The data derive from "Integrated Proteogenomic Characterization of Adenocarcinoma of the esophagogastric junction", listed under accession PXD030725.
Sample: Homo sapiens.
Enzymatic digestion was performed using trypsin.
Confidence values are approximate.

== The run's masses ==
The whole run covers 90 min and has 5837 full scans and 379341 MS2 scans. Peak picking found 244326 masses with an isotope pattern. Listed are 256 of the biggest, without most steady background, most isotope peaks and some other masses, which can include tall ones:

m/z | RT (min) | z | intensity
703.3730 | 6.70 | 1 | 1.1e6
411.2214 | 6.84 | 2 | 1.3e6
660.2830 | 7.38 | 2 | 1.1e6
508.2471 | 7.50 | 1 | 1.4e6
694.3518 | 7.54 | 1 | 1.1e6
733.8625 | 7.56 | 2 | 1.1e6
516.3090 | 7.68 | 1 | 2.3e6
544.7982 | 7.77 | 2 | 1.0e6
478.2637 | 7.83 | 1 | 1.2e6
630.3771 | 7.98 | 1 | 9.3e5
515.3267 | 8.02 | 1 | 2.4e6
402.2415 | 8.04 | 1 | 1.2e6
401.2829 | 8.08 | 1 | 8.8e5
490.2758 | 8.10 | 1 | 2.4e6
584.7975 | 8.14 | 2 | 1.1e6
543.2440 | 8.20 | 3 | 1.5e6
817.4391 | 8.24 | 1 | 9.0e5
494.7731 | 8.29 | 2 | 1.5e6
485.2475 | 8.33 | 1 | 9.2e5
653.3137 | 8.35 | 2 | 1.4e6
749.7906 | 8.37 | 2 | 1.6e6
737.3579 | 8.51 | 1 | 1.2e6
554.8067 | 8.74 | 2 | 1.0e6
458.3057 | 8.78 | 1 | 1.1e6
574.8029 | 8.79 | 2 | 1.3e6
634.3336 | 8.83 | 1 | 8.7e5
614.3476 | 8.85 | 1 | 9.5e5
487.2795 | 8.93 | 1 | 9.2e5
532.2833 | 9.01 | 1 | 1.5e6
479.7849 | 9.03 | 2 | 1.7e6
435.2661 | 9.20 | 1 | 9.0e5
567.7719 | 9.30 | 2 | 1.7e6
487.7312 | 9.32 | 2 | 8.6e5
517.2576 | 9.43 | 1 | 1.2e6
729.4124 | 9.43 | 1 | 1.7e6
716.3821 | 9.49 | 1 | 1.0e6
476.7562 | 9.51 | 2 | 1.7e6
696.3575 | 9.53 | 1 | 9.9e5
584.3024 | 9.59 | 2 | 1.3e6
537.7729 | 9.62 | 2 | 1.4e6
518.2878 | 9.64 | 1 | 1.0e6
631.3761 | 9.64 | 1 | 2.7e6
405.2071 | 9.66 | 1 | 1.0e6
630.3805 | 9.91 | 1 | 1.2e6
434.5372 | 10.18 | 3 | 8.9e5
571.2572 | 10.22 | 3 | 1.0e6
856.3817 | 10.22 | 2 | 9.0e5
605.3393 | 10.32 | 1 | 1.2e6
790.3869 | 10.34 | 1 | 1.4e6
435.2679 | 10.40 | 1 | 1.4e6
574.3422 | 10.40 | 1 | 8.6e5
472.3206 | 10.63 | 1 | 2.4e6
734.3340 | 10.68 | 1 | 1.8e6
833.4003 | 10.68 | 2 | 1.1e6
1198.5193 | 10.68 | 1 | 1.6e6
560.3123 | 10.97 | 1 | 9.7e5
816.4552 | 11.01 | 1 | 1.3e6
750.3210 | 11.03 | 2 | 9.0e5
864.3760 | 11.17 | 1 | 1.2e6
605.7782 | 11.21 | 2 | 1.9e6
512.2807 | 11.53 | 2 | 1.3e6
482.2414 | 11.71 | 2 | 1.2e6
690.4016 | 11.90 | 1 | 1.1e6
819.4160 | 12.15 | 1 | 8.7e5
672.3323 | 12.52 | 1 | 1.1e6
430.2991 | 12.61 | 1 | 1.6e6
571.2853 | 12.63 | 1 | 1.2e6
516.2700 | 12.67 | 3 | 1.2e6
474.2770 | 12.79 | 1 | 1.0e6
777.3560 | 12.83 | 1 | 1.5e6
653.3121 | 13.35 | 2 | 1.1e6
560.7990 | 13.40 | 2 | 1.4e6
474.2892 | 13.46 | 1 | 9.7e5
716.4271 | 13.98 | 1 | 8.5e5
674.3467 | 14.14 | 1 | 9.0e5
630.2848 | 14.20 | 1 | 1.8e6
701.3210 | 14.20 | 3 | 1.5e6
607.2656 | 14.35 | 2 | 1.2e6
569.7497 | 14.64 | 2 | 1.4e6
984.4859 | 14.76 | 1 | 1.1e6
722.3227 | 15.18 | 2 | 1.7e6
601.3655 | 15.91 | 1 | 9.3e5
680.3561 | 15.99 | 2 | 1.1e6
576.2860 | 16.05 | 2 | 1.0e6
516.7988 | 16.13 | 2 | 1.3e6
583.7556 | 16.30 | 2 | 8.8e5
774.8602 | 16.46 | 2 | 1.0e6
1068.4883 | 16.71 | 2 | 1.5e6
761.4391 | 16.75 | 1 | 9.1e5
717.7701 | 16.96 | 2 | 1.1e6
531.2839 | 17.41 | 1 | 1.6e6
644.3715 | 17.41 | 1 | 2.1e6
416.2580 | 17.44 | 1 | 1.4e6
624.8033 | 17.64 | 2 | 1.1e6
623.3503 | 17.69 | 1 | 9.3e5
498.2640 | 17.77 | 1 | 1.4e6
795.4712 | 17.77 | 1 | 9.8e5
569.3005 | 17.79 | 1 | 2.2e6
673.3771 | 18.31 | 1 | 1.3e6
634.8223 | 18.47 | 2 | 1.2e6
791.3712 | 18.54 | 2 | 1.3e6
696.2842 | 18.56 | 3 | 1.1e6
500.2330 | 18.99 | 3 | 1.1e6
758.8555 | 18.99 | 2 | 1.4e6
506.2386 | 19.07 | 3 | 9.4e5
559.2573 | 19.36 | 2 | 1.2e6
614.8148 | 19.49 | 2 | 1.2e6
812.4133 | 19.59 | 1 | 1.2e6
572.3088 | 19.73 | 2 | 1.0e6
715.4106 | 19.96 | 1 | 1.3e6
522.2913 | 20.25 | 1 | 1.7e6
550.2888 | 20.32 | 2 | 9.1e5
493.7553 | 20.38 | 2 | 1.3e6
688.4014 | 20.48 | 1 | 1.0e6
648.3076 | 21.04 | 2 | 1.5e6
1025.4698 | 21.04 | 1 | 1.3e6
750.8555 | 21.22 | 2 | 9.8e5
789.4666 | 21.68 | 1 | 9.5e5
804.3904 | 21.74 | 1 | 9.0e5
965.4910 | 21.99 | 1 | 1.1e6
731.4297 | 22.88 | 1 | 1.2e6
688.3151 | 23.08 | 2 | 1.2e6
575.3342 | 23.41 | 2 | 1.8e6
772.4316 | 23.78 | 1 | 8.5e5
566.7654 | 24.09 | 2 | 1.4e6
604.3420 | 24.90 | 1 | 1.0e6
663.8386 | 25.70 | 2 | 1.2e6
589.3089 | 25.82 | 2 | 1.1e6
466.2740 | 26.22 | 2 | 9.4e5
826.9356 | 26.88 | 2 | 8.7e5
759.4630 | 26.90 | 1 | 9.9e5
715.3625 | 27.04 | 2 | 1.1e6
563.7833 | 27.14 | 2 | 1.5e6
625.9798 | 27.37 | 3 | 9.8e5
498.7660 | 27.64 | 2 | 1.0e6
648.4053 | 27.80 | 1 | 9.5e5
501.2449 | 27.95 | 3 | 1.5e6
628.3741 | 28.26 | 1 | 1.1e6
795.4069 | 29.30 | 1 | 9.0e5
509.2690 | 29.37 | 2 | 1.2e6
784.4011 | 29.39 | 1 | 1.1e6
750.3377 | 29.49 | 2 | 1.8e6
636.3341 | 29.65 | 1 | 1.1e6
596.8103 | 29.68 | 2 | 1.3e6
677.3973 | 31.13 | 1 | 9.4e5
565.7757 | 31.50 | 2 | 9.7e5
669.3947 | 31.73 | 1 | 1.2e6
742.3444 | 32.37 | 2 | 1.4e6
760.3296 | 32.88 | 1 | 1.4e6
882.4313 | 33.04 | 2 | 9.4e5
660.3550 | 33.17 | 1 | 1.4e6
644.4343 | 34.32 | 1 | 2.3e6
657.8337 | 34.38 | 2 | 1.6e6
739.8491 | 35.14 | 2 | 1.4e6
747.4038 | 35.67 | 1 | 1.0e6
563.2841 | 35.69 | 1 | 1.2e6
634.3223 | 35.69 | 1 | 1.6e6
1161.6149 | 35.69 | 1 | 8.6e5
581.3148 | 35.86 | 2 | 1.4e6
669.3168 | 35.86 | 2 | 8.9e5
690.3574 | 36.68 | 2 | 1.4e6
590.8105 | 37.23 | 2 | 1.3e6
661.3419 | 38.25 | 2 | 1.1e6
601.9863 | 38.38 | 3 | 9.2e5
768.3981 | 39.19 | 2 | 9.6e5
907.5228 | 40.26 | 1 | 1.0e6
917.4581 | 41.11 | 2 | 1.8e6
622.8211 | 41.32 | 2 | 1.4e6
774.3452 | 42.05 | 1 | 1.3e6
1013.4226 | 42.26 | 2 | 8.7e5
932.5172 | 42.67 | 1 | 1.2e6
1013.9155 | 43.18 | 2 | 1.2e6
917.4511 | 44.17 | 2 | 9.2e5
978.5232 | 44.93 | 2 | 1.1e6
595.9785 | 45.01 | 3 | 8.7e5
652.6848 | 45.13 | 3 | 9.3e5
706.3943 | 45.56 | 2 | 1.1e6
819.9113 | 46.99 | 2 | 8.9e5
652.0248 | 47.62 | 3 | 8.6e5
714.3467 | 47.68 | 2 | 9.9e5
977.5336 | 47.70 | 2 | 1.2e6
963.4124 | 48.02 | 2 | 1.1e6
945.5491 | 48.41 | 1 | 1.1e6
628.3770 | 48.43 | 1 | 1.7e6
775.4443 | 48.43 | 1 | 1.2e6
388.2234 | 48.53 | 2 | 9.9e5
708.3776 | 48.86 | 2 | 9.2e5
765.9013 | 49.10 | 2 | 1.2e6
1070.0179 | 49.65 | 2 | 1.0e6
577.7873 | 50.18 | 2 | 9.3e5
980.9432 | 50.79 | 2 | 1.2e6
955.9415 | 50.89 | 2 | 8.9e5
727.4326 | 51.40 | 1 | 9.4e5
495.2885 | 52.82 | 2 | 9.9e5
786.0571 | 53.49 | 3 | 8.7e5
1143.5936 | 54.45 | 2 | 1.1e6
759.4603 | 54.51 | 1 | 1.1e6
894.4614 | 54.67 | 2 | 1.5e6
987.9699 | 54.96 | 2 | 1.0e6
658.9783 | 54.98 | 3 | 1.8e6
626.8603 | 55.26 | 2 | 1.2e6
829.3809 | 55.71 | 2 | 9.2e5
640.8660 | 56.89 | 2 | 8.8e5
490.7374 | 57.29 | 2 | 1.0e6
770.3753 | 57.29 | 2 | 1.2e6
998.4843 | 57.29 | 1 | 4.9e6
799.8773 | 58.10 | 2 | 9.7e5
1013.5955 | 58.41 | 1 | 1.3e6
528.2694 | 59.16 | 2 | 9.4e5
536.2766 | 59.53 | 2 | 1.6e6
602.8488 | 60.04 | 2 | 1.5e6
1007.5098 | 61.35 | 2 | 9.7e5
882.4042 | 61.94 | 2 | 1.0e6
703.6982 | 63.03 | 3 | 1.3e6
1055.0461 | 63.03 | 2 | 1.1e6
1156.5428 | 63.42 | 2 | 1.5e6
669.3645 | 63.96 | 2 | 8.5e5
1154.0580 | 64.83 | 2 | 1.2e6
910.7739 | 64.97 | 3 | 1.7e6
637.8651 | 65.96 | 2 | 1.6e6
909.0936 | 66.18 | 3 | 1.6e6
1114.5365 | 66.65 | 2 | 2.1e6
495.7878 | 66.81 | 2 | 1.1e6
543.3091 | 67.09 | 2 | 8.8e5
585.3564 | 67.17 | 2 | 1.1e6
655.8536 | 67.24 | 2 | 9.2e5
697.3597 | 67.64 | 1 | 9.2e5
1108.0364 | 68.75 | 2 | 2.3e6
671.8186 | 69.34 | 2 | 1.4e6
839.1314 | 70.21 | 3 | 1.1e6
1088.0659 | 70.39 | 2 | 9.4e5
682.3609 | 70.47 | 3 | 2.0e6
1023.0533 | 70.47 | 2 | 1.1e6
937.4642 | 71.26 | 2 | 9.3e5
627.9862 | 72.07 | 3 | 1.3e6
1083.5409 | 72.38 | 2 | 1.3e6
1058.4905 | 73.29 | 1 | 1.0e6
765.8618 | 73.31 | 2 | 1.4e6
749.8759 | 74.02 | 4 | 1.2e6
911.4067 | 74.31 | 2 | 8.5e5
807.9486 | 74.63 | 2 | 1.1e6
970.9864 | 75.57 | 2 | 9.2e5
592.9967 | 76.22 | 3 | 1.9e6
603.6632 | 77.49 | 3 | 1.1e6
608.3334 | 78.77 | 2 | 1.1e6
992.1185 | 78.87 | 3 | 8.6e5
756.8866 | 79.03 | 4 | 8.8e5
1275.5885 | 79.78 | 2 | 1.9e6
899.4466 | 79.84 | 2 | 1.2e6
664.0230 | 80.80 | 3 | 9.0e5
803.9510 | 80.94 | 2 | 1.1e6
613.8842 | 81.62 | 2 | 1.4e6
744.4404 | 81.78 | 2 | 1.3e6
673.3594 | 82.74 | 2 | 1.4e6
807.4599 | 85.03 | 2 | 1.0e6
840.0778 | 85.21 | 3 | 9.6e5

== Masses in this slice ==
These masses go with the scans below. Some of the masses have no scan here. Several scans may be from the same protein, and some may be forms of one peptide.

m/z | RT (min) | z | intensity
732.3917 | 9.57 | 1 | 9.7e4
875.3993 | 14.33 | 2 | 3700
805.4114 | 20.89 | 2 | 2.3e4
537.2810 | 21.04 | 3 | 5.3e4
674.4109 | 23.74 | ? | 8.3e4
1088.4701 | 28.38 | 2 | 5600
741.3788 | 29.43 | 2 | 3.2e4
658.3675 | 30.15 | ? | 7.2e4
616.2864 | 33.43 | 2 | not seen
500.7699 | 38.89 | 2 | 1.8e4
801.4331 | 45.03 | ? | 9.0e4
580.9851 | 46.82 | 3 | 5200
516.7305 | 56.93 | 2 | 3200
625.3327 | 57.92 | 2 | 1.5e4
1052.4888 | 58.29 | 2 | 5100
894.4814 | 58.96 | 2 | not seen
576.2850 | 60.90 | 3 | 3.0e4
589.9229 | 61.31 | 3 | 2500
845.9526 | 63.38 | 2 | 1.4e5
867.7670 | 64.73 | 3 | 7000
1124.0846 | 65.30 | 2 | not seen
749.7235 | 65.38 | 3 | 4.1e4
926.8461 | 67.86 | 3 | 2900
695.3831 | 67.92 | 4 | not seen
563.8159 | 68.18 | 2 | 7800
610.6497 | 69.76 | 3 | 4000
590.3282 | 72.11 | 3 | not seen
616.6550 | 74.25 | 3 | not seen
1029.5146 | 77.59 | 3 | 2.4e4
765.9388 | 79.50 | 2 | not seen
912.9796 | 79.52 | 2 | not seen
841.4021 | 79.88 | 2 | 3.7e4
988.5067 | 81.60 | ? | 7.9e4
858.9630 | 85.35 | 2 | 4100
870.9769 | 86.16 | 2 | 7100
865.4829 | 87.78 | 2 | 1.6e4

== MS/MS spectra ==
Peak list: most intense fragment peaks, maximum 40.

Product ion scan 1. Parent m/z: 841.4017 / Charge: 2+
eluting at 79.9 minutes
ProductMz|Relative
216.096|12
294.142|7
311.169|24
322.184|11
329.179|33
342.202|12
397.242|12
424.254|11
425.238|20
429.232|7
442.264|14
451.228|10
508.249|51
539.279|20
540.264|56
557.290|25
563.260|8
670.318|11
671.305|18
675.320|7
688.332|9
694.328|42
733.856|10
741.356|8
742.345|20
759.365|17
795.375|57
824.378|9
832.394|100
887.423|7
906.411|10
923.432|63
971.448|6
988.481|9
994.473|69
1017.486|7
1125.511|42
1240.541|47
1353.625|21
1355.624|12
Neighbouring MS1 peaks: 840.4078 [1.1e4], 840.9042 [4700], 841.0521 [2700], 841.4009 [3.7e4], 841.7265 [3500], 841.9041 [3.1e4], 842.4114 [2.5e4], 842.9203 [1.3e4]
Match: QSLLDMAQTWGEFR
Confidence in the match: 99%
Close rivals: none
Source protein: Branched-chain-amino-acid aminotransferase, mitochondrial (BCAT2, O15382)
What each peak is: precursor-H2O++ (832.394) | y8+ (994.473) | y7+ (923.432) | y6+ (795.375) | b5-NH3+ (540.264) | y4+ (508.249) | y10+ (1240.541) | y5+ (694.328) | y9+ (1125.511) | b3+ (329.179) | b5+ (557.290) | b3-H2O+ (311.169) | y11+ (1353.625) | b4-NH3+ (425.238) | b5-H2O+ (539.279) | b7-NH3+ (742.345) | b6-NH3+ (671.305) | b7+ (759.365) | b4+ (442.264) | int. LLD (342.202) | b2+ (216.096) | y2+ (322.184) | b6-H2O+ (670.318) | b4-H2O+ (424.254) | y3+ (451.228) | y12++ (733.856) | y7-NH3+ (906.411) | b6+ (688.332) | b9+ (988.481) | b7-H2O+ (741.356) | y9++ (563.260) | int. SLLD (429.232) | b8+ (887.423) | b9-NH3+ (971.448)

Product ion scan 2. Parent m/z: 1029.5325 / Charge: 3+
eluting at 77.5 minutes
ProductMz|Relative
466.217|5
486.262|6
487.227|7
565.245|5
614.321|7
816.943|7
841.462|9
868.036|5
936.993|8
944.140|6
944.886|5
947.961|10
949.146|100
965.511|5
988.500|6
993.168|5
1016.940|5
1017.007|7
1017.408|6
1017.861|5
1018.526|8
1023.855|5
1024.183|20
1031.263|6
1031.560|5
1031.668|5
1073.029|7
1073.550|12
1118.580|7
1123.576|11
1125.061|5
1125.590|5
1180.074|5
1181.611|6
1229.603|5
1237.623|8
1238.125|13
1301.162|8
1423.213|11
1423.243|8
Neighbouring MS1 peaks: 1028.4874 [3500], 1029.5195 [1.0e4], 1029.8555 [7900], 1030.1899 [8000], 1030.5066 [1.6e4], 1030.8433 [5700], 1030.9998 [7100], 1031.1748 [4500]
Match: IQPFQNLTLHPASSSLHYSLQLFEGMK
Confidence in the match: 90%
Close rivals: none
Source protein: Branched-chain-amino-acid aminotransferase, mitochondrial (BCAT2, O15382)
What each peak is: y25+++ (949.146) | y25++ (1423.213) | y20++ (1123.576) | y17++ (947.961) | b7+ (841.462) | y23++ (1301.162) | int. PFQN (487.227) | y19++ (1073.029) | b5+ (614.321) | b4+ (486.262) | precursor-NH3+++ (1023.855) | y8+ (965.511)

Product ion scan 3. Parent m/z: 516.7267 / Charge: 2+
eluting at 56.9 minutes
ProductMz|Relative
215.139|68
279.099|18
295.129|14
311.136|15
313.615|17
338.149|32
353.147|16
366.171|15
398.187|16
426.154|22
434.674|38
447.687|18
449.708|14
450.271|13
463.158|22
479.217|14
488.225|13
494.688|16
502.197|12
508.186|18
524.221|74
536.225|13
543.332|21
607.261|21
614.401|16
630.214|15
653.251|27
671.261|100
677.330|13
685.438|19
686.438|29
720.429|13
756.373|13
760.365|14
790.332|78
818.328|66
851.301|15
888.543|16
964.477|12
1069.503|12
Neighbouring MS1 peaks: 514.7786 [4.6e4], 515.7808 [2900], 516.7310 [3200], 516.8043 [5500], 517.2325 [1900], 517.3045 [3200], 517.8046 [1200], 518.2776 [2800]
Match: AHEWM(ox)FPV
Confidence in the match: 95%
Close rivals: none
Source protein: Branched-chain-amino-acid aminotransferase, mitochondrial (BCAT2, O15382)
What each peak is: b5+ (671.261) | a6+ (790.332) | b4+ (524.221) | y2+ (215.139) | b6+ (818.328) | b3+ (338.149) | b5-H2O+ (653.251) | b5-CH4SO+ (607.261) | y6-CH4SO+ (760.365)

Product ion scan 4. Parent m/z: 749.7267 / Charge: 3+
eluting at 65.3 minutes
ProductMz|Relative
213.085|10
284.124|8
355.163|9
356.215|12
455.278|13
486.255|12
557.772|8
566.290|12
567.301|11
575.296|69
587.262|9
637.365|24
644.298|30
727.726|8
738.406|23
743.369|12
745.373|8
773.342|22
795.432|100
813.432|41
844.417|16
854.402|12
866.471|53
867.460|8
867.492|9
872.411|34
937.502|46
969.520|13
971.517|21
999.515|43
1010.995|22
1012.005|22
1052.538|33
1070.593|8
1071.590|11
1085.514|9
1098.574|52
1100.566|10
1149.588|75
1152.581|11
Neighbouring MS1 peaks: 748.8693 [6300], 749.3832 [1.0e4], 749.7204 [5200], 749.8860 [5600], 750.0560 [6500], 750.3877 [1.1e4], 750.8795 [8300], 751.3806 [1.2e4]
Match: LIEVDKDWVPDAAGTSLYVR
Confidence in the match: 99%
Close rivals: none
Source protein: Branched-chain-amino-acid aminotransferase, mitochondrial (BCAT2, O15382)
What each peak is: y7+ (795.432) | y11+ (1149.588) | y11++ (575.296) | y8+ (866.471) | b9+ (1098.574) | y9+ (937.502) | b8+ (999.515) | b7+ (813.432) | y10+ (1052.538) | y5+ (637.365) | y6+ (738.406) | y18++ (1010.995) | a8+ (971.517) | b4+ (455.278) | b3+ (356.215) | y11-H2O++ (566.290) | int. PD (213.085) | int. PDA (284.124)

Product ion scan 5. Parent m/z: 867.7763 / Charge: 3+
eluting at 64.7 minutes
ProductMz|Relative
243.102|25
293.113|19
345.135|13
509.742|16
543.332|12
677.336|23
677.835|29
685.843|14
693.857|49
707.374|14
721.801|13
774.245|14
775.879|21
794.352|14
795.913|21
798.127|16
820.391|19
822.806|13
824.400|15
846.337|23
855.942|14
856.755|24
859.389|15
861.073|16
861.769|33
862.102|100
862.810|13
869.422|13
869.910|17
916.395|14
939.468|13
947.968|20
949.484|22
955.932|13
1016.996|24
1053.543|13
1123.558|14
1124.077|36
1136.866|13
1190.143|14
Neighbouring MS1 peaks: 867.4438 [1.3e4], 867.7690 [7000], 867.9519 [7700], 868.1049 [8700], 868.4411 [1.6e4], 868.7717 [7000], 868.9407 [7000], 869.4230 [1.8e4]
Match: QNLTLHPASSSLHYSLQLFEGMK
Confidence in the match: 60%
Close rivals: none of these (prob. 40%)
Source protein: Branched-chain-amino-acid aminotransferase, mitochondrial (BCAT2, O15382), if the peptide is right
What each peak is: precursor-NH3+++ (862.102) | b13++ (693.857) | precursor-H2O+++ (861.769) | b2+ (243.102) | y17++ (947.968) | y14++ (820.391) | y20++ (1123.558) | b6+ (707.374) | b17++ (939.468)

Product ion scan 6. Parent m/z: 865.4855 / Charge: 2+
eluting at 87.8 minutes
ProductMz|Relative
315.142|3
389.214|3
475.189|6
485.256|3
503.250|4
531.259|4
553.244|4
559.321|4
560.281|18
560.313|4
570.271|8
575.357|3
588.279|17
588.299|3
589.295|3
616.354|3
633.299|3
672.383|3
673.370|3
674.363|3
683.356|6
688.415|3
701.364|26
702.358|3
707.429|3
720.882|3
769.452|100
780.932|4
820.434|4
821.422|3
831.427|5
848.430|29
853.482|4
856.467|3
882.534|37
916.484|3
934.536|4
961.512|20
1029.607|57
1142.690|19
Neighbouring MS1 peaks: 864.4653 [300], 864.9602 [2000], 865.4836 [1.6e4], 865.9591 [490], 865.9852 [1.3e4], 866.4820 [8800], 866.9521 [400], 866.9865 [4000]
Match: GLGC(cam)SLLFIPLGLVDR
Confidence in the match: 90%
Close rivals: none
Source protein: Dol-P-Man:Man(7)GlcNAc(2)-PP-Dol alpha-1,6-mannosyltransferase (ALG12, Q9BV10)
What each peak is: y7+ (769.452) | y9+ (1029.607) | y8+ (882.534) | b8+ (848.430) | b7+ (701.364) | b9+ (961.512) | y10+ (1142.690) | a6+ (560.281) | b6+ (588.279) | b6-H2O+ (570.271) | b7-H2O+ (683.356) | b5+ (475.189) | y5+ (559.321) | a8+ (820.434) | precursor-H2O++ (856.467) | a7+ (673.370) | y3+ (389.214)

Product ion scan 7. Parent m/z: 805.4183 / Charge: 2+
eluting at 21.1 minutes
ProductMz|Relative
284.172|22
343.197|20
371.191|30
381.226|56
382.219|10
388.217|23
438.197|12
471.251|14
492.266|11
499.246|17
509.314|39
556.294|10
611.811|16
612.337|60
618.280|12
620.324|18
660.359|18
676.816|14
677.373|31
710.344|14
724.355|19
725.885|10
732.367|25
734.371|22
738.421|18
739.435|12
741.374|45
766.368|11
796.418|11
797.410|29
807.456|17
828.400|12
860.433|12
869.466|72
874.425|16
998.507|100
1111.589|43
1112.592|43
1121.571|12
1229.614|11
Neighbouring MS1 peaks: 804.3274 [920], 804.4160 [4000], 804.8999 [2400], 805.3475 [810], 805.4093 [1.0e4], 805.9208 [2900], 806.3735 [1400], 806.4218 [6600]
Match: AADLQLEMTQKPHK
Confidence in the match: 99%
Close rivals: none
Source protein: Branched-chain-amino-acid aminotransferase, mitochondrial (BCAT2, O15382)
What each peak is: y8+ (998.507) | y7+ (869.466) | b6+ (612.337) | y3+ (381.226) | b7+ (741.374) | y9+ isotope (1112.592) | y9+ (1111.589) | y4+ (509.314) | b4+ (371.191) | b13++ (732.367) | y12++ (734.371) | y2+ (284.172) | a4+ (343.197) | b7-NH3+ (724.355) | y6+ (738.421) | y10++ (620.324) | b5+ (499.246) | y10-NH3++ (611.811) | a5+ (471.251) | precursor-H2O++ (796.418) | b11+ (1229.614) | y12-NH3++ (725.885) | y9++ (556.294)

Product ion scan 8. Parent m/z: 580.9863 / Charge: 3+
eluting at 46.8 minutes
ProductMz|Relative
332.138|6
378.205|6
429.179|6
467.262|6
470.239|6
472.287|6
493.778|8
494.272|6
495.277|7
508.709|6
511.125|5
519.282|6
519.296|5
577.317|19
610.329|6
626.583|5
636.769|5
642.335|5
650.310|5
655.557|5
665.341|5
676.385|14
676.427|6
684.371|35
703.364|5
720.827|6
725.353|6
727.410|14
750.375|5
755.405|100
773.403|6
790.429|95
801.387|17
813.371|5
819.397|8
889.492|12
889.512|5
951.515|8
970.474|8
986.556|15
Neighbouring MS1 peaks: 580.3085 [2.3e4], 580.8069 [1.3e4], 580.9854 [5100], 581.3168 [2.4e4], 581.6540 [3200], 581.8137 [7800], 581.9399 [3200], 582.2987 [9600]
Match: FIIYAFPMLNITAAR
Confidence in the match: 60%
Close rivals: none of these (prob. 40%)
Source protein: Dol-P-Man:Man(7)GlcNAc(2)-PP-Dol alpha-1,6-mannosyltransferase (ALG12, Q9BV10), if the peptide is right
What each peak is: b6+ (755.405) | y12++ (684.371) | y9+ (986.556) | y8+ (889.492) | y9++ (493.778) | y13+++ (494.272) | b4-H2O+ (519.296)

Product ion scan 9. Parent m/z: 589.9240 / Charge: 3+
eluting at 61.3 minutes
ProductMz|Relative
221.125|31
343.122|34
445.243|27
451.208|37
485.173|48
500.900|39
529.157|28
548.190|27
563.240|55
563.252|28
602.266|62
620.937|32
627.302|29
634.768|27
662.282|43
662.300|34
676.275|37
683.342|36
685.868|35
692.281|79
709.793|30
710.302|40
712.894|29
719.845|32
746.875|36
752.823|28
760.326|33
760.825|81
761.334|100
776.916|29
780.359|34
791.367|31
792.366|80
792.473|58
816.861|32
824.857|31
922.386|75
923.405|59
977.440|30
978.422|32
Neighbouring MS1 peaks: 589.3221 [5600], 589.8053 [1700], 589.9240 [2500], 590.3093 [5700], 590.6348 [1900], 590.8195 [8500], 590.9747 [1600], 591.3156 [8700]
Match: TFTDHMLMVEWN(deam)DK
Confidence in the match: 55%
Close rivals: none of these (prob. 45%)
Source protein: Branched-chain-amino-acid aminotransferase, mitochondrial (BCAT2, O15382), if the peptide is right
What each peak is: y5+ (692.281) | y7+ (922.386) | b5+ (602.266) | y4+ (563.240) | y12++ (760.326) | y6+ (791.367) | y13-H2O++ (824.857) | a2+ (221.125) | y11++ (709.793) | b8+ (977.440)

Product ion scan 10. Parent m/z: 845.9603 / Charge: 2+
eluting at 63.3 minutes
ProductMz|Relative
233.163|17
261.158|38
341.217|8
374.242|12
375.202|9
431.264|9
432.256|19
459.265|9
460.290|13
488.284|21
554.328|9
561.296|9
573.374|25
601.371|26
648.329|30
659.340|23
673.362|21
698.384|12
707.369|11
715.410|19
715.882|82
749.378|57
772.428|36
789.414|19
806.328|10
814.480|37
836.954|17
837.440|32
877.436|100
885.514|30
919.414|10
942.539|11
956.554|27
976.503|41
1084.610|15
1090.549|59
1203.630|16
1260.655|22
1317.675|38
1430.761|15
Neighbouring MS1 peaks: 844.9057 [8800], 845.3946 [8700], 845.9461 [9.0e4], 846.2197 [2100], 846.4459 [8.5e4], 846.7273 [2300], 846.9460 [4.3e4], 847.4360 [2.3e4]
Match: LFIGGLNVQTSESGLR
Confidence in the match: 99%
Close rivals: none
Source protein: Heterogeneous nuclear ribonucleoprotein A0 (HNRNPA0, Q13151)
What each peak is: y8+ (877.436) | y14++ (715.882) | y10+ (1090.549) | y7+ (749.378) | y9+ (976.503) | b2+ (261.158) | y13+ (1317.675) | b8+ (814.480) | precursor-NH3++ (837.440) | y6+ (648.329) | b6+ (601.371) | a6+ (573.374) | y13++ (659.340) | y12+ (1260.655) | b5+ (488.284) | b7+ (715.410) | y15++ (789.414) | y4+ (432.256) | precursor-H2O++ (836.954) | a2+ (233.163) | y11+ (1203.630) | y14+ (1430.761) | a5+ (460.290) | b3+ (374.242) | b7-NH3+ (698.384) | b9+ (942.539) | y14-NH3++ (707.369) | int. FIGG (375.202) | b4+ (431.264) | y5+ (561.296) | int. IGGL (341.217)
Apparently also in the isolation window: GFGTDEQAIVDVVANR (2+), giving y4+ (459.265) | y6+ (673.362) | y7+ (772.428) | b8+ (806.328) | y8+ (885.514) | b9+ (919.414) | y9+ (956.554) | y10+ (1084.610)

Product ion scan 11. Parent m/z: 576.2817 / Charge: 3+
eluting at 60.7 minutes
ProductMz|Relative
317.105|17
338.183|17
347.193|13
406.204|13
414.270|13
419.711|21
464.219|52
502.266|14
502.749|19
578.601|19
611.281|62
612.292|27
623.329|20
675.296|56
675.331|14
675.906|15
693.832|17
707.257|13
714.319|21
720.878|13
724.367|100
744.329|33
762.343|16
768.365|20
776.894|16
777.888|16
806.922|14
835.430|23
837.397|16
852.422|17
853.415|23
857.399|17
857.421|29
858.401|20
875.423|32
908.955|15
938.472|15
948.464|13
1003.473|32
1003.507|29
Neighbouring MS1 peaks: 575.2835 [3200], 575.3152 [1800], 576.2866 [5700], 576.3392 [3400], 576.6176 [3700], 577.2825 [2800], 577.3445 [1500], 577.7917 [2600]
Match: SSSLHYSLQLFEGMK
Confidence in the match: 90%
Close rivals: none
Source protein: Branched-chain-amino-acid aminotransferase, mitochondrial (BCAT2, O15382)
What each peak is: y6+ (724.367) | y5+ (611.281) | y4+ (464.219) | b7-H2O+ (744.329) | b9+ (1003.473) | b8+ (875.423) | b8-H2O+ (857.421) | y7+ (852.422) | int. SLH (338.183) | b7+ (762.343) | y13++ (776.894)

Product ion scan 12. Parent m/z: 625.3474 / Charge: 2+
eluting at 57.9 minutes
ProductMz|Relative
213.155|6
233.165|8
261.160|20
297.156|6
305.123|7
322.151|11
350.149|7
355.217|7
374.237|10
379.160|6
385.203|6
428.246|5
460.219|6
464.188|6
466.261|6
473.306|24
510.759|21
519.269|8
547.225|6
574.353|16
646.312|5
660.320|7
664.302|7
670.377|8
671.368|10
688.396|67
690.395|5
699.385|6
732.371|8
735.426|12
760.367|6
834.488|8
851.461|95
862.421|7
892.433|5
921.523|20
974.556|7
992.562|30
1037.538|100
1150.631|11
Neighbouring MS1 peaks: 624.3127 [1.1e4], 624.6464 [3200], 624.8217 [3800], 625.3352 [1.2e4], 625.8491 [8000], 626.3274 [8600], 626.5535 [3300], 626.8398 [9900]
Match: VLWYNTVLNK
Confidence in the match: 99%
Close rivals: none
Source protein: Dol-P-Man:Man(7)GlcNAc(2)-PP-Dol alpha-1,6-mannosyltransferase (ALG12, Q9BV10)
What each peak is: y8+ (1037.538) | y7+ (851.461) | y6+ (688.396) | y4+ (473.306) | y8-NH3++ (510.759) | y2+ (261.160) | y5+ (574.353) | y9+ (1150.631) | y6-NH3+ (671.368) | y3+ (374.237) | y6-H2O+ (670.377) | y8++ (519.269) | int. WY (350.149) | b6-NH3+ (760.367) | int. YNT (379.160) | int. WYN (464.188) | int. NTVL (428.246)

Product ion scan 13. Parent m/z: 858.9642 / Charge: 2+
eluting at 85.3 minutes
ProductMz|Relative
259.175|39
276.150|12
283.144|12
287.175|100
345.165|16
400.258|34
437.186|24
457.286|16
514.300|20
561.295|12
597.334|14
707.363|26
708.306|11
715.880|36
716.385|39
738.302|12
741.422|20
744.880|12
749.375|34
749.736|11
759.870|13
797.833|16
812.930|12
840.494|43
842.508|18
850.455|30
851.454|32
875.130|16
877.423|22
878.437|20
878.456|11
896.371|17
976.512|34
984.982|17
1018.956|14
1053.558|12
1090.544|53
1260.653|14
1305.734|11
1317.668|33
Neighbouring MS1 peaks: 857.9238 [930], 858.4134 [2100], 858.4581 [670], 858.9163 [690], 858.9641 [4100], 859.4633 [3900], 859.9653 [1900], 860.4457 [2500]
Against scan 10, this peptide measures about 26.01 Da heavier. Recurring here: that scan's y5+, y7+, y8+, y9+, y10+, y12+, y13+ and y14++. Moved by the same mass: that scan's b3+ to 400.258, b5+ to 514.300, b7+ to 741.422, b8+ to 840.494.
Match: (+26)-LFIGGLNVQTSESGLR
Confidence in the match: 90%
Close rivals: none
Source protein: Heterogeneous nuclear ribonucleoprotein A0 (HNRNPA0, Q13151)
What each peak is: b2+ (287.175) | y10+ (1090.544) | b8+ (840.494) | y14++ isotope (716.385) | y14++ (715.880) | y9+ (976.512) | b3+ (400.258) | y7+ (749.375) | y13+ (1317.668) | precursor-NH3++ (850.455) | y14-NH3++ (707.363) | y8+ (877.423) | b7+ (741.422) | b5+ (514.300) | y12+ (1260.653) | y5+ (561.295)

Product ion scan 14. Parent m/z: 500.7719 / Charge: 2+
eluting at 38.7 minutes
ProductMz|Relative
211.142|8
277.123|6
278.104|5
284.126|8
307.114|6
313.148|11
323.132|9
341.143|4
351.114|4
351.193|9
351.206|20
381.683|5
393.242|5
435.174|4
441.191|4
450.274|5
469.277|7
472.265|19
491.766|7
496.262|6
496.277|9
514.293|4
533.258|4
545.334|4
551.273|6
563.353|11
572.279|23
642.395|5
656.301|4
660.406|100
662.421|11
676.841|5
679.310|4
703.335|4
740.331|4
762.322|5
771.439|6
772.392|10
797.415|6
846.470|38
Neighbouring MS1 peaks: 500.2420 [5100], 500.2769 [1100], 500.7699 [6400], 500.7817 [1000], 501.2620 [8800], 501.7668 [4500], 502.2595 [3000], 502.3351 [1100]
Match: GPGEPLVFGK
Confidence in the match: 99%
Close rivals: none
Source protein: Branched-chain-amino-acid aminotransferase, mitochondrial (BCAT2, O15382)
What each peak is: y6+ (660.406) | y8+ (846.470) | y3+ (351.206) | y9++ (472.265) | a4+ (313.148) | y5+ (563.353) | b4-H2O+ (323.132) | int. PL (211.142) | int. PGE (284.126) | precursor-H2O++ (491.766) | b6+ (551.273) | b8+ (797.415) | y7-H2O+ (771.439) | y4+ (450.274) | b4+ (341.143)

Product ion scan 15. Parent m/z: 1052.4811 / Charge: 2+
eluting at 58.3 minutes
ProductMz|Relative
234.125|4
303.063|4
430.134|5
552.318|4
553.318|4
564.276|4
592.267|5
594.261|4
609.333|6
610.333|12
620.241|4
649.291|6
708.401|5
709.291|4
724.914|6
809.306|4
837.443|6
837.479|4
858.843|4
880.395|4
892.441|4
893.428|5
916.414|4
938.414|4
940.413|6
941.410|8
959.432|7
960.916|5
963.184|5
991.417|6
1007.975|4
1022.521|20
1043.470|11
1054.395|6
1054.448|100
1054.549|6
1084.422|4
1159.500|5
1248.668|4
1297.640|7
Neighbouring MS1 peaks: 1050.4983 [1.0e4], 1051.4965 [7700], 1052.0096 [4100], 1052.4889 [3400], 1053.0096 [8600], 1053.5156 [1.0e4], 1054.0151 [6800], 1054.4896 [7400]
Match: VSEEFGC(cam)C(cam)LGQEVGYTIR
Confidence in the match: 99%
Close rivals: none
Source protein: ATP-dependent RNA helicase DHX8 (DHX8, Q14562)
What each peak is: y9+ (1022.521) | precursor-H2O++ (1043.470) | y16++ (959.432) | y5+ (609.333) | b6+ (649.291) | y7+ (837.443) | b5+ (592.267) | y6+ (708.401) | b7+ (809.306) | y4+ (552.318)

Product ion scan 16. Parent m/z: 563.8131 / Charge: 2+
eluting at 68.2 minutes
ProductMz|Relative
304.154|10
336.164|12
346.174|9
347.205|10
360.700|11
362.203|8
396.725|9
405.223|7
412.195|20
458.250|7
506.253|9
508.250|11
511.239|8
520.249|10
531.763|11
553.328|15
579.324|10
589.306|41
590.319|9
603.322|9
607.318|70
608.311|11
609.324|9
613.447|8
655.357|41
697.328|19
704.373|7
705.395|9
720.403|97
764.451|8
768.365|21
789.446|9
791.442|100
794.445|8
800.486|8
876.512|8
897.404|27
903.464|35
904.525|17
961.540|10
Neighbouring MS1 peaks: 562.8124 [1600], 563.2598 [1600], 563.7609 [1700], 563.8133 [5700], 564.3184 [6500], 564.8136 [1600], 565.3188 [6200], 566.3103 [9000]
Match: THAPTVLALGF
Confidence in the match: 99%
Close rivals: none
Source protein: Dol-P-Man:Man(7)GlcNAc(2)-PP-Dol alpha-1,6-mannosyltransferase (ALG12, Q9BV10)
What each peak is: b8+ (791.442) | b7+ (720.403) | b6+ (607.318) | b6-H2O+ (589.306) | b9+ (904.525) | b7++ (360.700) | b5+ (508.250) | b10+ (961.540) | a6+ (579.324)

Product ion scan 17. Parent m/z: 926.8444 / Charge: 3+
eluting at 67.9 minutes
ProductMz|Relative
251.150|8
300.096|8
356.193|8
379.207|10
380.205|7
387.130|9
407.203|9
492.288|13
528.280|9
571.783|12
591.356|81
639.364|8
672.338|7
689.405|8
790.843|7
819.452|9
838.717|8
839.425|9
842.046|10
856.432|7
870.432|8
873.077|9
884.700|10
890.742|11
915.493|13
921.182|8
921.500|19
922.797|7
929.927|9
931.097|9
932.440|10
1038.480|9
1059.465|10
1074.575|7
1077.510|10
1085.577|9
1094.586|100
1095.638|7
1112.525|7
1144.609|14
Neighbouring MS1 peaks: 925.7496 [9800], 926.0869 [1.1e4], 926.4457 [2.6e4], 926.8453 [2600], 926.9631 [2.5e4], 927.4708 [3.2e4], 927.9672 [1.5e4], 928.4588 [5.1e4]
Match: LHQLVPPQTDVLLHIDVAAAQTGVSR
Confidence in the match: 60%
Close rivals: none of these (prob. 40%)
Source protein: Dol-P-Man:Man(7)GlcNAc(2)-PP-Dol alpha-1,6-mannosyltransferase (ALG12, Q9BV10), if the peptide is right
What each peak is: y21++ (1094.586) | b5+ (591.356) | b4+ (492.288) | b3+ (379.207) | y21-H2O++ (1085.577) | precursor-NH3+++ (921.182) | b2+ (251.150)

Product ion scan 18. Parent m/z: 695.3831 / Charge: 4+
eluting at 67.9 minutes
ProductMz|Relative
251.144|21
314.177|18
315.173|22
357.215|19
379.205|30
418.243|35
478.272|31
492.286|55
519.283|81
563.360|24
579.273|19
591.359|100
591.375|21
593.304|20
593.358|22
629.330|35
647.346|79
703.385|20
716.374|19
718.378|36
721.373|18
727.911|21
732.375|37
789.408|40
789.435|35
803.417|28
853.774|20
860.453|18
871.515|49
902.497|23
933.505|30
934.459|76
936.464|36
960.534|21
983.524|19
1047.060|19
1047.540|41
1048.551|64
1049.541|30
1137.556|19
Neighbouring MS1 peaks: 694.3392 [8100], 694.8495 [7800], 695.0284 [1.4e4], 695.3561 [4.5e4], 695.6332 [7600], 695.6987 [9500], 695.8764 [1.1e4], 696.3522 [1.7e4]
Match: LHQLVPPQTDVLLHIDVAAAQTGVSR
Confidence in the match: 90%
Close rivals: none
Source protein: Dol-P-Man:Man(7)GlcNAc(2)-PP-Dol alpha-1,6-mannosyltransferase (ALG12, Q9BV10)
What each peak is: b5+ (591.359) | y5+ (519.283) | y6+ (647.346) | b4+ (492.286) | y8+ (789.408) | y7+ (718.378) | y4+ (418.243) | y6-H2O+ (629.330) | int. HQLV (478.272) | y18++ (933.505) | b3+ (379.205) | a5+ (563.360) | y6-H2O++ (315.173) | y5-H2O++ (251.144) | b13++ (727.911) | y9+ (860.453)

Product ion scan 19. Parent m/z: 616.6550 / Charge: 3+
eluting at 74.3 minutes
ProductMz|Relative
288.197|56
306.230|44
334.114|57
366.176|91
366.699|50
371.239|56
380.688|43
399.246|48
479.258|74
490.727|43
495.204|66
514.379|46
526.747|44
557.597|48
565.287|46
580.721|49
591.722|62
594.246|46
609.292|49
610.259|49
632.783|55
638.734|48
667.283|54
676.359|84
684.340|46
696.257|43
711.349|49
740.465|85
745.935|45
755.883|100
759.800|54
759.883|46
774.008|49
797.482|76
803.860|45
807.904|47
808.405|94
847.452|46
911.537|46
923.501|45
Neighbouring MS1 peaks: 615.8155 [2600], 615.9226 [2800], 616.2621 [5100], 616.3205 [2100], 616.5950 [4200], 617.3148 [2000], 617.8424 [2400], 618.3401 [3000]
Match: N(deam)LHIPTMENGPELILR
Confidence in the match: 85%
Close rivals: none of these (prob. 15%)
Source protein: Branched-chain-amino-acid aminotransferase, mitochondrial (BCAT2, O15382)
What each peak is: b7+ (808.405) | b3+ (366.176) | y6+ (740.465) | y12-H2O++ (676.359) | y7+ (797.482) | b4+ (479.258) | y7++ (399.246) | y8+ (911.537) | y4+ (514.379)

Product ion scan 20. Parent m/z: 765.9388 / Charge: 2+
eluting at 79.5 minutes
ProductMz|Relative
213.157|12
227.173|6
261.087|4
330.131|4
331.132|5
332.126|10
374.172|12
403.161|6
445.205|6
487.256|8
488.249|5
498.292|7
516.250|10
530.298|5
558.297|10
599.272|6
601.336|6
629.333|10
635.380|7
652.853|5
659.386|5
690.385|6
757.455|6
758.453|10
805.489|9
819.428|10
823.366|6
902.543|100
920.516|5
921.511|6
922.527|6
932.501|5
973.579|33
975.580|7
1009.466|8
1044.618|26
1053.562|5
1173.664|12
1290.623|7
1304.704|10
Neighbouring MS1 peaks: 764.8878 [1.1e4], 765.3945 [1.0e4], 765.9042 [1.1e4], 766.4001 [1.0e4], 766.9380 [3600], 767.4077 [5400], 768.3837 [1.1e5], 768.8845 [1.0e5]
Match: ILMEAAPGLLALYR
Confidence in the match: 99%
Close rivals: none
Source protein: Dol-P-Man:Man(7)GlcNAc(2)-PP-Dol alpha-1,6-mannosyltransferase (ALG12, Q9BV10)
What each peak is: y8+ (902.543) | y9+ (973.579) | y10+ (1044.618) | y11+ (1173.664) | int. LME (374.172) | b6+ (629.333) | b5+ (558.297) | y12+ (1304.704) | int. MEA (332.126) | y7+ (805.489) | b4+ (487.256) | y5+ (635.380) | b2+ (227.173) | a6+ (601.336) | int. MEAA (403.161) | y12++ (652.853) | a5+ (530.298) | int. ME (261.087)

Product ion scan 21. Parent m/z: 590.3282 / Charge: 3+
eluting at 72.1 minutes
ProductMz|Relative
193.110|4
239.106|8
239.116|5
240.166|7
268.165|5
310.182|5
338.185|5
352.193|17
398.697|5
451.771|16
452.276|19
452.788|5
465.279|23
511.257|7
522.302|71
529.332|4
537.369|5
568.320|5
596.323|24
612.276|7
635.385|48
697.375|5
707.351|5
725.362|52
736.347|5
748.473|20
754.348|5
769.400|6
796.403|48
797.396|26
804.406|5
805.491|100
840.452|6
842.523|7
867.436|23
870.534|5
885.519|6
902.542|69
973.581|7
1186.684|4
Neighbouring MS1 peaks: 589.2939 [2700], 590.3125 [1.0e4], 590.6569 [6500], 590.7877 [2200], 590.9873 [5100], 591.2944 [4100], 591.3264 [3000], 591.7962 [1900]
Compared with scan 20, this peptide measures about 238.10 Da heavier. Shared peaks include that scan's y5+, y7+, y8+ and y9+. Shifted by that mass: that scan's b2+ to 465.279 (b4+ here), b4+ to 725.362 (b6+ here), b5+ to 796.403 (b7+ here), b6+ to 867.436 (b8+ here).
Match: THILMEAAPGLLALYR
Confidence in the match: 99%
Close rivals: none
Source protein: Dol-P-Man:Man(7)GlcNAc(2)-PP-Dol alpha-1,6-mannosyltransferase (ALG12, Q9BV10)
What each peak is: y7+ (805.491) | y4+ (522.302) | y8+ (902.542) | b6+ (725.362) | b7+ (796.403) | y5+ (635.385) | b5+ (596.323) | b8+ (867.436) | b4+ (465.279) | y6+ (748.473) | b3+ (352.193) | y8++ (451.771) | y9+ (973.581) | b10++ (511.257) | y8-NH3+ (885.519) | b6-H2O+ (707.351) | b2+ (239.116) | int. PGL (268.165) | b7++ (398.697) | y2+ (338.185)

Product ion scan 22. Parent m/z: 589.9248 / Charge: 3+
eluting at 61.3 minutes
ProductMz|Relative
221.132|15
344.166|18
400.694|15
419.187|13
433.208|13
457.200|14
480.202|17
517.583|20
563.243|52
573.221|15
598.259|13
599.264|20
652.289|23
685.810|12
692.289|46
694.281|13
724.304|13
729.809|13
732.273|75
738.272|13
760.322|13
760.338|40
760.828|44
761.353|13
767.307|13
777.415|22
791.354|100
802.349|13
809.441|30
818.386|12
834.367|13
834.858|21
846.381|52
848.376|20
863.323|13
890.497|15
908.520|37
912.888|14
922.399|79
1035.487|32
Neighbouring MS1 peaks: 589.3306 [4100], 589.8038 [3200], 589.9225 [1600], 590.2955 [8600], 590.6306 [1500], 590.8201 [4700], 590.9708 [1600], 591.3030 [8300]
Match: TFTDHMLMVEWN(deam)DK
Confidence in the match: 95%
Close rivals: none
Source protein: Branched-chain-amino-acid aminotransferase, mitochondrial (BCAT2, O15382)
What each peak is: y6+ (791.354) | y7+ (922.399) | y4+ (563.243) | b7+ (846.381) | y5+ (692.289) | y12++ (760.338) | y8+ (1035.487) | y10++ (652.289) | b8-H2O++ (480.202) | a2+ (221.132) | a7+ (818.386)

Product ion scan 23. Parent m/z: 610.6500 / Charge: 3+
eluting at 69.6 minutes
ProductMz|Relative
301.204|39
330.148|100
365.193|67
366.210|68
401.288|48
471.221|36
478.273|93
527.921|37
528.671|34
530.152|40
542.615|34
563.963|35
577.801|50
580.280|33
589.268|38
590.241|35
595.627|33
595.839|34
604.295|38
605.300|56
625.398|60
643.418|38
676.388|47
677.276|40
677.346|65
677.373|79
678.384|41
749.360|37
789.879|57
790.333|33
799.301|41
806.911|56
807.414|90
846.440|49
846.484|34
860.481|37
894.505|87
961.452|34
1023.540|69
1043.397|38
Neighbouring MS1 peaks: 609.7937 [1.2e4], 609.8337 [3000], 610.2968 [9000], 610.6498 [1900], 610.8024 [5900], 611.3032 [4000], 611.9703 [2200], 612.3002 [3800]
Match: NLHIPTMEN(-nh3)GPELILR
Confidence in the match: 40%
Close rivals: none of these (prob. 60%)
Source protein: Branched-chain-amino-acid aminotransferase, mitochondrial (BCAT2, O15382), if the peptide is right
What each peak is: int. PTM (330.148) | b4+ (478.273) | b7+ (807.414) | y8+ (894.505) | y9+ (1023.540) | b3+ (365.193) | y5-H2O+ (625.398) | y10++ (577.801) | y3+ (401.288) | b6+ (676.388) | y5+ (643.418)

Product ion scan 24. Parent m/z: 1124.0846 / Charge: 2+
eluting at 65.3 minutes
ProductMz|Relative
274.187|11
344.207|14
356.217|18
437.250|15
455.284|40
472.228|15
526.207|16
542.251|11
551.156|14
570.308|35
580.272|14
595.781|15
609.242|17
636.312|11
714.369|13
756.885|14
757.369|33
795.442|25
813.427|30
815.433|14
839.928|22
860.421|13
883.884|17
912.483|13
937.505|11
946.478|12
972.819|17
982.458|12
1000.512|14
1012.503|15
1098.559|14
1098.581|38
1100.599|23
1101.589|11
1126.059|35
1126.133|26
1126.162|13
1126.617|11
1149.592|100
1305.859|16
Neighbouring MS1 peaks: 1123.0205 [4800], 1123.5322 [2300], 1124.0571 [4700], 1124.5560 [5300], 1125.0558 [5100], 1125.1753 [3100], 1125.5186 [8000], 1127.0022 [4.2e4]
Same neutral mass as scan 4, at another charge and at about the same time. The peaks in common include scan 4's b3+, b4+, b7+, b9+, y7+, y9+ and y11+.
Match: LIEVDKDWVPDAAGTSLYVR
Confidence in the match: 90%
Close rivals: none
Source protein: Branched-chain-amino-acid aminotransferase, mitochondrial (BCAT2, O15382)
What each peak is: y11+ (1149.592) | b4+ (455.284) | b9+ (1098.581) | b5+ (570.308) | b7+ (813.427) | y7+ (795.442) | b3+ (356.217) | y3+ (437.250) | y17++ (946.478) | y2+ (274.187) | y9+ (937.505)

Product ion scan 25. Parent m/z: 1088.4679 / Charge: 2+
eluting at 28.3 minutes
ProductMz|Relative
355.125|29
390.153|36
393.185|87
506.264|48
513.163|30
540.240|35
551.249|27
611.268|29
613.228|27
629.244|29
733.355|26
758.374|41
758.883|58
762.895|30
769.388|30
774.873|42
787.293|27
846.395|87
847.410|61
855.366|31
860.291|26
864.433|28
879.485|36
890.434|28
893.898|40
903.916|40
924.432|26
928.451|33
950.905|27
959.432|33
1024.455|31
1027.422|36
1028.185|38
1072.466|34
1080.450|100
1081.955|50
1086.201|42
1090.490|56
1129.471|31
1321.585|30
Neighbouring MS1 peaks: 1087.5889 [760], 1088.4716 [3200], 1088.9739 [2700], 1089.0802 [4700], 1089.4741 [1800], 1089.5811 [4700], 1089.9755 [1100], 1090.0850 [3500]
Match: EENQAGPEATTSDPQDLDMK
Confidence in the match: 90%
Close rivals: none
Source protein: Paralemmin-1 (PALM, O75781)
What each peak is: y7+ (846.395) | y3+ (393.185) | y4+ (506.264) | y17-NH3++ (893.898) | b10+ (1027.422) | y18++ (959.432) | y12+ (1321.585) | b6+ (629.244) | b3-H2O+ (355.125) | y18-NH3++ (950.905)

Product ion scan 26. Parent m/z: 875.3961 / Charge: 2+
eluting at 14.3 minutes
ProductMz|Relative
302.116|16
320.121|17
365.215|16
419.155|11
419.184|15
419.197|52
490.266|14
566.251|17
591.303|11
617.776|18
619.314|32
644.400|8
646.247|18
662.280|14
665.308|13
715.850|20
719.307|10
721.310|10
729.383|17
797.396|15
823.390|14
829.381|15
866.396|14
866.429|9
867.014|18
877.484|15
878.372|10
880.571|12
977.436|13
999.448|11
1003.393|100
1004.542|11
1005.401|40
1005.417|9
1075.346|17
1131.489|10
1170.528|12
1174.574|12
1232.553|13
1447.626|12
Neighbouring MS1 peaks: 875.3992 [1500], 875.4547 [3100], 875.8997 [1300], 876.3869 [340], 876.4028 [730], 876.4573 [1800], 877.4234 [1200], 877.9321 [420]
Match: TSMVVTKPEDNEDER
Confidence in the match: 99%
Close rivals: none
Source protein: Inter-alpha-trypsin inhibitor heavy chain H3 (ITIH3, Q06033)
What each peak is: y8+ (1003.393) | b4+ (419.197) | b6+ (619.314) | y12++ (715.850) | y9++ (566.251) | b7-H2O+ (729.383) | b3+ (320.121) | b3-H2O+ (302.116) | y3+ (419.184) | y5+ (662.280) | precursor-H2O++ (866.396) | y10+ (1232.553) | y9+ (1131.489)

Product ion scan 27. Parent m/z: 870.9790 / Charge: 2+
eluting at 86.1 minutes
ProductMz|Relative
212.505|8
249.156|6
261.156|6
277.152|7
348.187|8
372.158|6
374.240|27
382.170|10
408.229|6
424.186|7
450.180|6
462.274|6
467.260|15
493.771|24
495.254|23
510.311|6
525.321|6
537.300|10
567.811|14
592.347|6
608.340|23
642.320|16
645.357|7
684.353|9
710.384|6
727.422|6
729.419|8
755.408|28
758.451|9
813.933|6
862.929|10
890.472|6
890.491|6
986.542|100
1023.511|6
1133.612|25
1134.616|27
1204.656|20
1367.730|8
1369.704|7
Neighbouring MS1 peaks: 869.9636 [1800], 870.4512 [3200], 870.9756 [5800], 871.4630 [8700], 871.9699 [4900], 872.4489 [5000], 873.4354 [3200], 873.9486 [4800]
Match: FIIYAFPMLNITAAR
Confidence in the match: 99%
Close rivals: none
Source protein: Dol-P-Man:Man(7)GlcNAc(2)-PP-Dol alpha-1,6-mannosyltransferase (ALG12, Q9BV10)
What each peak is: y9+ (986.542) | b6+ (755.408) | b3+ (374.240) | y10+ isotope (1134.616) | y10+ (1133.612) | y9++ (493.771) | b5+ (608.340) | int. IYAF (495.254) | y11+ (1204.656) | b4+ (537.300) | y12++ (684.353) | y7+ (758.451) | y12+ (1367.730) | int. IYA (348.187) | int. IY (277.152) | y6+ (645.357) | b2+ (261.156) | int. IY-CO (249.156)

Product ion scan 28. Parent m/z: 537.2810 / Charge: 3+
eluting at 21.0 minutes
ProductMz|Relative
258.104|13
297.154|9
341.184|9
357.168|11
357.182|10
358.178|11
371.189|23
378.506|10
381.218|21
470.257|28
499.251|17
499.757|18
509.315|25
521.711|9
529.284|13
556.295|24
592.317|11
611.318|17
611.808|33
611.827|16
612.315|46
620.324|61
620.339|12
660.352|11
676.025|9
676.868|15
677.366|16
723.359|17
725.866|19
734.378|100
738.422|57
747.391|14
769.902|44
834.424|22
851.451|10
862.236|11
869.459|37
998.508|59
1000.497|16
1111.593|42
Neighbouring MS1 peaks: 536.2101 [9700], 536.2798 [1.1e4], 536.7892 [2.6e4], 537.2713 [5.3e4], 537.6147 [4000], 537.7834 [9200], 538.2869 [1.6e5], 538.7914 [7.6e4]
Same neutral mass as scan 7, at another charge and at about the same time. The peaks in common include that scan's y4+, y6+, y7+, y8+, y9+, y9++, y10++ and y12++.
Match: AADLQLEMTQKPHK
Confidence in the match: 99%
Close rivals: none
Source protein: Branched-chain-amino-acid aminotransferase, mitochondrial (BCAT2, O15382)
What each peak is: y12++ (734.378) | y10++ (620.324) | y8+ (998.508) | y6+ (738.422) | y10-NH3++ isotope (612.315) | y13++ (769.902) | y9+ (1111.593) | y7+ (869.459) | y10-NH3++ (611.808) | int. DLQL (470.257) | y4+ (509.315) | y9++ (556.295) | b4+ (371.189) | y3+ (381.218) | y12-NH3++ (725.866) | y8++ (499.757) | b5+ (499.251) | b7-H2O+ (723.359) | y10-H2O++ (611.318) | y11++ isotope (677.366) | y11++ (676.868) | b3+ (258.104) | y5-NH3+ (620.339) | y7-H2O+ (851.451)

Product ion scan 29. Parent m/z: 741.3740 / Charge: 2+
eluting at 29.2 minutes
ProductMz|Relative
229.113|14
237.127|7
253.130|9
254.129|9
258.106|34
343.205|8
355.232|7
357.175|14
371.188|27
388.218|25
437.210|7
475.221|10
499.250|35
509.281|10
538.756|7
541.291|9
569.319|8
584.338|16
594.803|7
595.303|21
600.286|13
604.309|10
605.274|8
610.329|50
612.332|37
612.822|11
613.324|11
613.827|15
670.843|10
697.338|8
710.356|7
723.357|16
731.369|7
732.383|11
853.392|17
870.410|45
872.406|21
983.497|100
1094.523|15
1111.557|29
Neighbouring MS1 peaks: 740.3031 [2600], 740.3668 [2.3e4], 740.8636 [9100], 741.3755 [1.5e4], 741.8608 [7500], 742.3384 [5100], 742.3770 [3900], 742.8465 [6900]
Relative to scan 28, this peptide measures about 128.09 Da lighter. Recurring here: scan 28's b3+, b4+ and b5+. Moved by the same mass, divided by the ion's charge: scan 28's y3+ to 253.130 (y2+ here), y6+ to 610.329 (y5+ here), y8+ to 870.410 (y7+ here), y9+ to 983.497 (y8+ here), y11++ to 612.822 (y10++ here).
Match: AADLQLEMTQKPH
Confidence in the match: 99%
Close rivals: none
Source protein: Branched-chain-amino-acid aminotransferase, mitochondrial (BCAT2, O15382)
What each peak is: y8+ (983.497) | y5+ (610.329) | y7+ (870.410) | b6+ (612.332) | b5+ (499.250) | b3+ (258.106) | y9+ (1111.557) | b4+ (371.188) | b6-NH3+ (595.303) | b8+ (872.406) | y7-NH3+ (853.392) | a6+ (584.338) | b7-H2O+ (723.357) | y10++ 2nd isotope (613.827) | y9-NH3+ (1094.523) | int. DLQ (357.175) | y10++ isotope (613.324) | y10++ (612.822) | y10-NH3++ (604.309) | int. LEMT (475.221) | y4+ (509.281) | y2+ (253.130) | y12-NH3++ (697.338) | int. LQL (355.232)

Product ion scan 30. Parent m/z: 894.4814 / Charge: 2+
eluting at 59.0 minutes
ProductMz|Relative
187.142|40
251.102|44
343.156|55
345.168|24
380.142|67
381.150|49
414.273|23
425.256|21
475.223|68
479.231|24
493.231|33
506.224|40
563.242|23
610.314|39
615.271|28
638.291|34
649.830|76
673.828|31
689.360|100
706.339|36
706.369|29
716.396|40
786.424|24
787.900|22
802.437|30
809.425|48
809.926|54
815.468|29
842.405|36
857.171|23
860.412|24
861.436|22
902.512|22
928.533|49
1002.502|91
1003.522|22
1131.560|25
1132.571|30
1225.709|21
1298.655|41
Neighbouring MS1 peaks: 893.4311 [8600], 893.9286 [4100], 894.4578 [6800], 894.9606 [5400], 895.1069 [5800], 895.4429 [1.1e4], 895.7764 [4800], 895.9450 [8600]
Match: LGGN(deam)YGPTVLVQQEALK
Confidence in the match: 85%
Close rivals: none of these (prob. 15%)
Source protein: Branched-chain-amino-acid aminotransferase, mitochondrial (BCAT2, O15382)
What each peak is: b4+ (343.156) | y15++ isotope (809.926) | y8+ (928.533) | y15++ (809.425) | y6+ (716.396) | b5+ (506.224) | b9-H2O+ (842.405) | y7+ (815.468) | b9+ (860.412) | b6+ (563.242) | y11+ (1225.709)

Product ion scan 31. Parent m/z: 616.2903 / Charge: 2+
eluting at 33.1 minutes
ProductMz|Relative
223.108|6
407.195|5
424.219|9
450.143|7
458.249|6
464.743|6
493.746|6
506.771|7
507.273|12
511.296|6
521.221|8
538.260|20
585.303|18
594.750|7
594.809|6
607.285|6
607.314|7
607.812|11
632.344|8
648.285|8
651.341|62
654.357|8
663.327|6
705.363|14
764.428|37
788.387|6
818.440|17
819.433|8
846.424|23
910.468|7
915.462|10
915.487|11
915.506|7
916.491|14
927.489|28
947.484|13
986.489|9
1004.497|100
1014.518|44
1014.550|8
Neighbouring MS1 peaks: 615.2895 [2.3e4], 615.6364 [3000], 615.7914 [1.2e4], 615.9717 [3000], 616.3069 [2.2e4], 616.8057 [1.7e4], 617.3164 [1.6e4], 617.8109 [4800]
Match: GC(cam)SYLLNNYK
Confidence in the match: 99%
Close rivals: none
Source protein: Dol-P-Man:Man(7)GlcNAc(2)-PP-Dol alpha-1,6-mannosyltransferase (ALG12, Q9BV10)
What each peak is: y5+ (651.341) | y8+ (1014.518) | y6+ (764.428) | y7+ (927.489) | y4+ (538.260) | y3+ (424.219) | b4-H2O+ (450.143) | y7-NH3+ (910.468) | precursor-H2O++ (607.285) | y3-NH3+ (407.195)

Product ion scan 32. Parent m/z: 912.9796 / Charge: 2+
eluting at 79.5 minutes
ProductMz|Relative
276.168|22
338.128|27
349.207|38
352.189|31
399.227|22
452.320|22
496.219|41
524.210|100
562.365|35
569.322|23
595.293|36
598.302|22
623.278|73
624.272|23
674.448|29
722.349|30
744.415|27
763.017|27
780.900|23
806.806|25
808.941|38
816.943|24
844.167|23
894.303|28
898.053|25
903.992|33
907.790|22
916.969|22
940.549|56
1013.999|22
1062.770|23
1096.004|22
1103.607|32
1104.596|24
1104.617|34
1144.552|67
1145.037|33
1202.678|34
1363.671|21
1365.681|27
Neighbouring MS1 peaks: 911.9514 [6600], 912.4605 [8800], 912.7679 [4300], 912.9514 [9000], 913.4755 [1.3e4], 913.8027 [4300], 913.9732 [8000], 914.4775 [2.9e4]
Match: (pyro)-QPEWVVYHELVLTTK
Confidence in the match: 99%
Close rivals: none
Source protein: ATP-dependent RNA helicase DHX8 (DHX8, Q14562)
What each peak is: b4+ (524.210) | b5+ (623.278) | y8+ (940.549) | a4+ (496.219) | y3+ (349.207) | y13++ (808.941) | y10+ (1202.678) | y9+ isotope (1104.617) | precursor-H2O++ (903.992) | y9+ (1103.607) | b6+ (722.349) | y6+ (674.448) | y12++ (744.415) | b3+ (338.128) | b13-NH3++ (780.900) | b11+ (1363.671)

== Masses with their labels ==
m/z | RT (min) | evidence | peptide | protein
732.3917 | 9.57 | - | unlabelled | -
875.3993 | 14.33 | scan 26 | TSMVVTKPEDNEDER | ITIH3
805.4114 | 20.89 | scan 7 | AADLQLEMTQKPHK | BCAT2
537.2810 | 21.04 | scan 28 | AADLQLEMTQKPHK | BCAT2
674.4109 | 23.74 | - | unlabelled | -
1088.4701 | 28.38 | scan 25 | EENQAGPEATTSDPQDLDMK | PALM
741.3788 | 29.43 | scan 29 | AADLQLEMTQKPH | BCAT2
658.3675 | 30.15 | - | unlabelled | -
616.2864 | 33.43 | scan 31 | GC(cam)SYLLNNYK | ALG12
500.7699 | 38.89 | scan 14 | GPGEPLVFGK | BCAT2
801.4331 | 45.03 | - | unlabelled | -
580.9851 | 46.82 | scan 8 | FIIYAFPMLNITAAR (uncertain) | ALG12, if the peptide is right
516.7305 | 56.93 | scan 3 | AHEWM(ox)FPV | BCAT2
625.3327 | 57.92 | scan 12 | VLWYNTVLNK | ALG12
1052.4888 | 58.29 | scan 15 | VSEEFGC(cam)C(cam)LGQEVGYTIR | DHX8
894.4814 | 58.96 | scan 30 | LGGN(deam)YGPTVLVQQEALK | BCAT2
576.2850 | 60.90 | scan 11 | SSSLHYSLQLFEGMK | BCAT2
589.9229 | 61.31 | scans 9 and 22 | TFTDHMLMVEWN(deam)DK | BCAT2
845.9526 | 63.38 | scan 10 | LFIGGLNVQTSESGLR | HNRNPA0
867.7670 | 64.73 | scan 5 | QNLTLHPASSSLHYSLQLFEGMK (uncertain) | BCAT2, if the peptide is right
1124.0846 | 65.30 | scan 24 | LIEVDKDWVPDAAGTSLYVR | BCAT2
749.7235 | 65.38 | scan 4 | LIEVDKDWVPDAAGTSLYVR | BCAT2
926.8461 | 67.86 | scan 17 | LHQLVPPQTDVLLHIDVAAAQTGVSR (uncertain) | ALG12, if the peptide is right
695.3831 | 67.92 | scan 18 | LHQLVPPQTDVLLHIDVAAAQTGVSR | ALG12
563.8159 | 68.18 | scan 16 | THAPTVLALGF | ALG12
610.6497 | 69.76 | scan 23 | NLHIPTMEN(-nh3)GPELILR (only a guess) | BCAT2, if the peptide is right
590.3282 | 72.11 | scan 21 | THILMEAAPGLLALYR | ALG12
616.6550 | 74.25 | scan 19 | N(deam)LHIPTMENGPELILR | BCAT2
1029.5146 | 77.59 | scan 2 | IQPFQNLTLHPASSSLHYSLQLFEGMK | BCAT2
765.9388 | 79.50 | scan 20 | ILMEAAPGLLALYR | ALG12
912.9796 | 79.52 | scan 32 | (pyro)-QPEWVVYHELVLTTK | DHX8
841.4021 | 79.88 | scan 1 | QSLLDMAQTWGEFR | BCAT2
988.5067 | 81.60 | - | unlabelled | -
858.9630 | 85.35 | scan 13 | (+26)-LFIGGLNVQTSESGLR | HNRNPA0
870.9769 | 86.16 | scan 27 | FIIYAFPMLNITAAR | ALG12
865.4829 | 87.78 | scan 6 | GLGC(cam)SLLFIPLGLVDR | ALG12

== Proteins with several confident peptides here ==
- Scans 1, 2, 3, 4, 7, 11, 14, 19, 22, 24, 28, 29 and 30: 11 peptides of Branched-chain-amino-acid aminotransferase, mitochondrial (BCAT2, O15382). These scans cover residues 34-47, 50-73, 80-106, 151-170, 230-246, 299-312, 356-371 and 385-392 of its 392 residues. Scans 5, 9 and 23 may belong here too.
- Scans 6, 12, 16, 18, 20, 21, 27 and 31: 8 peptides of Dol-P-Man:Man(7)GlcNAc(2)-PP-Dol alpha-1,6-mannosyltransferase (ALG12, Q9BV10). These scans cover residues 242-251, 271-286, 288-298, 312-336, 379-404 and 430-445 of its 488 residues. Scans 8 and 17 may belong here too.
- Scans 15 and 32: 2 peptides of ATP-dependent RNA helicase DHX8 (DHX8, Q14562). These scans cover residues 630-647 and 1145-1159 of its 1220 residues.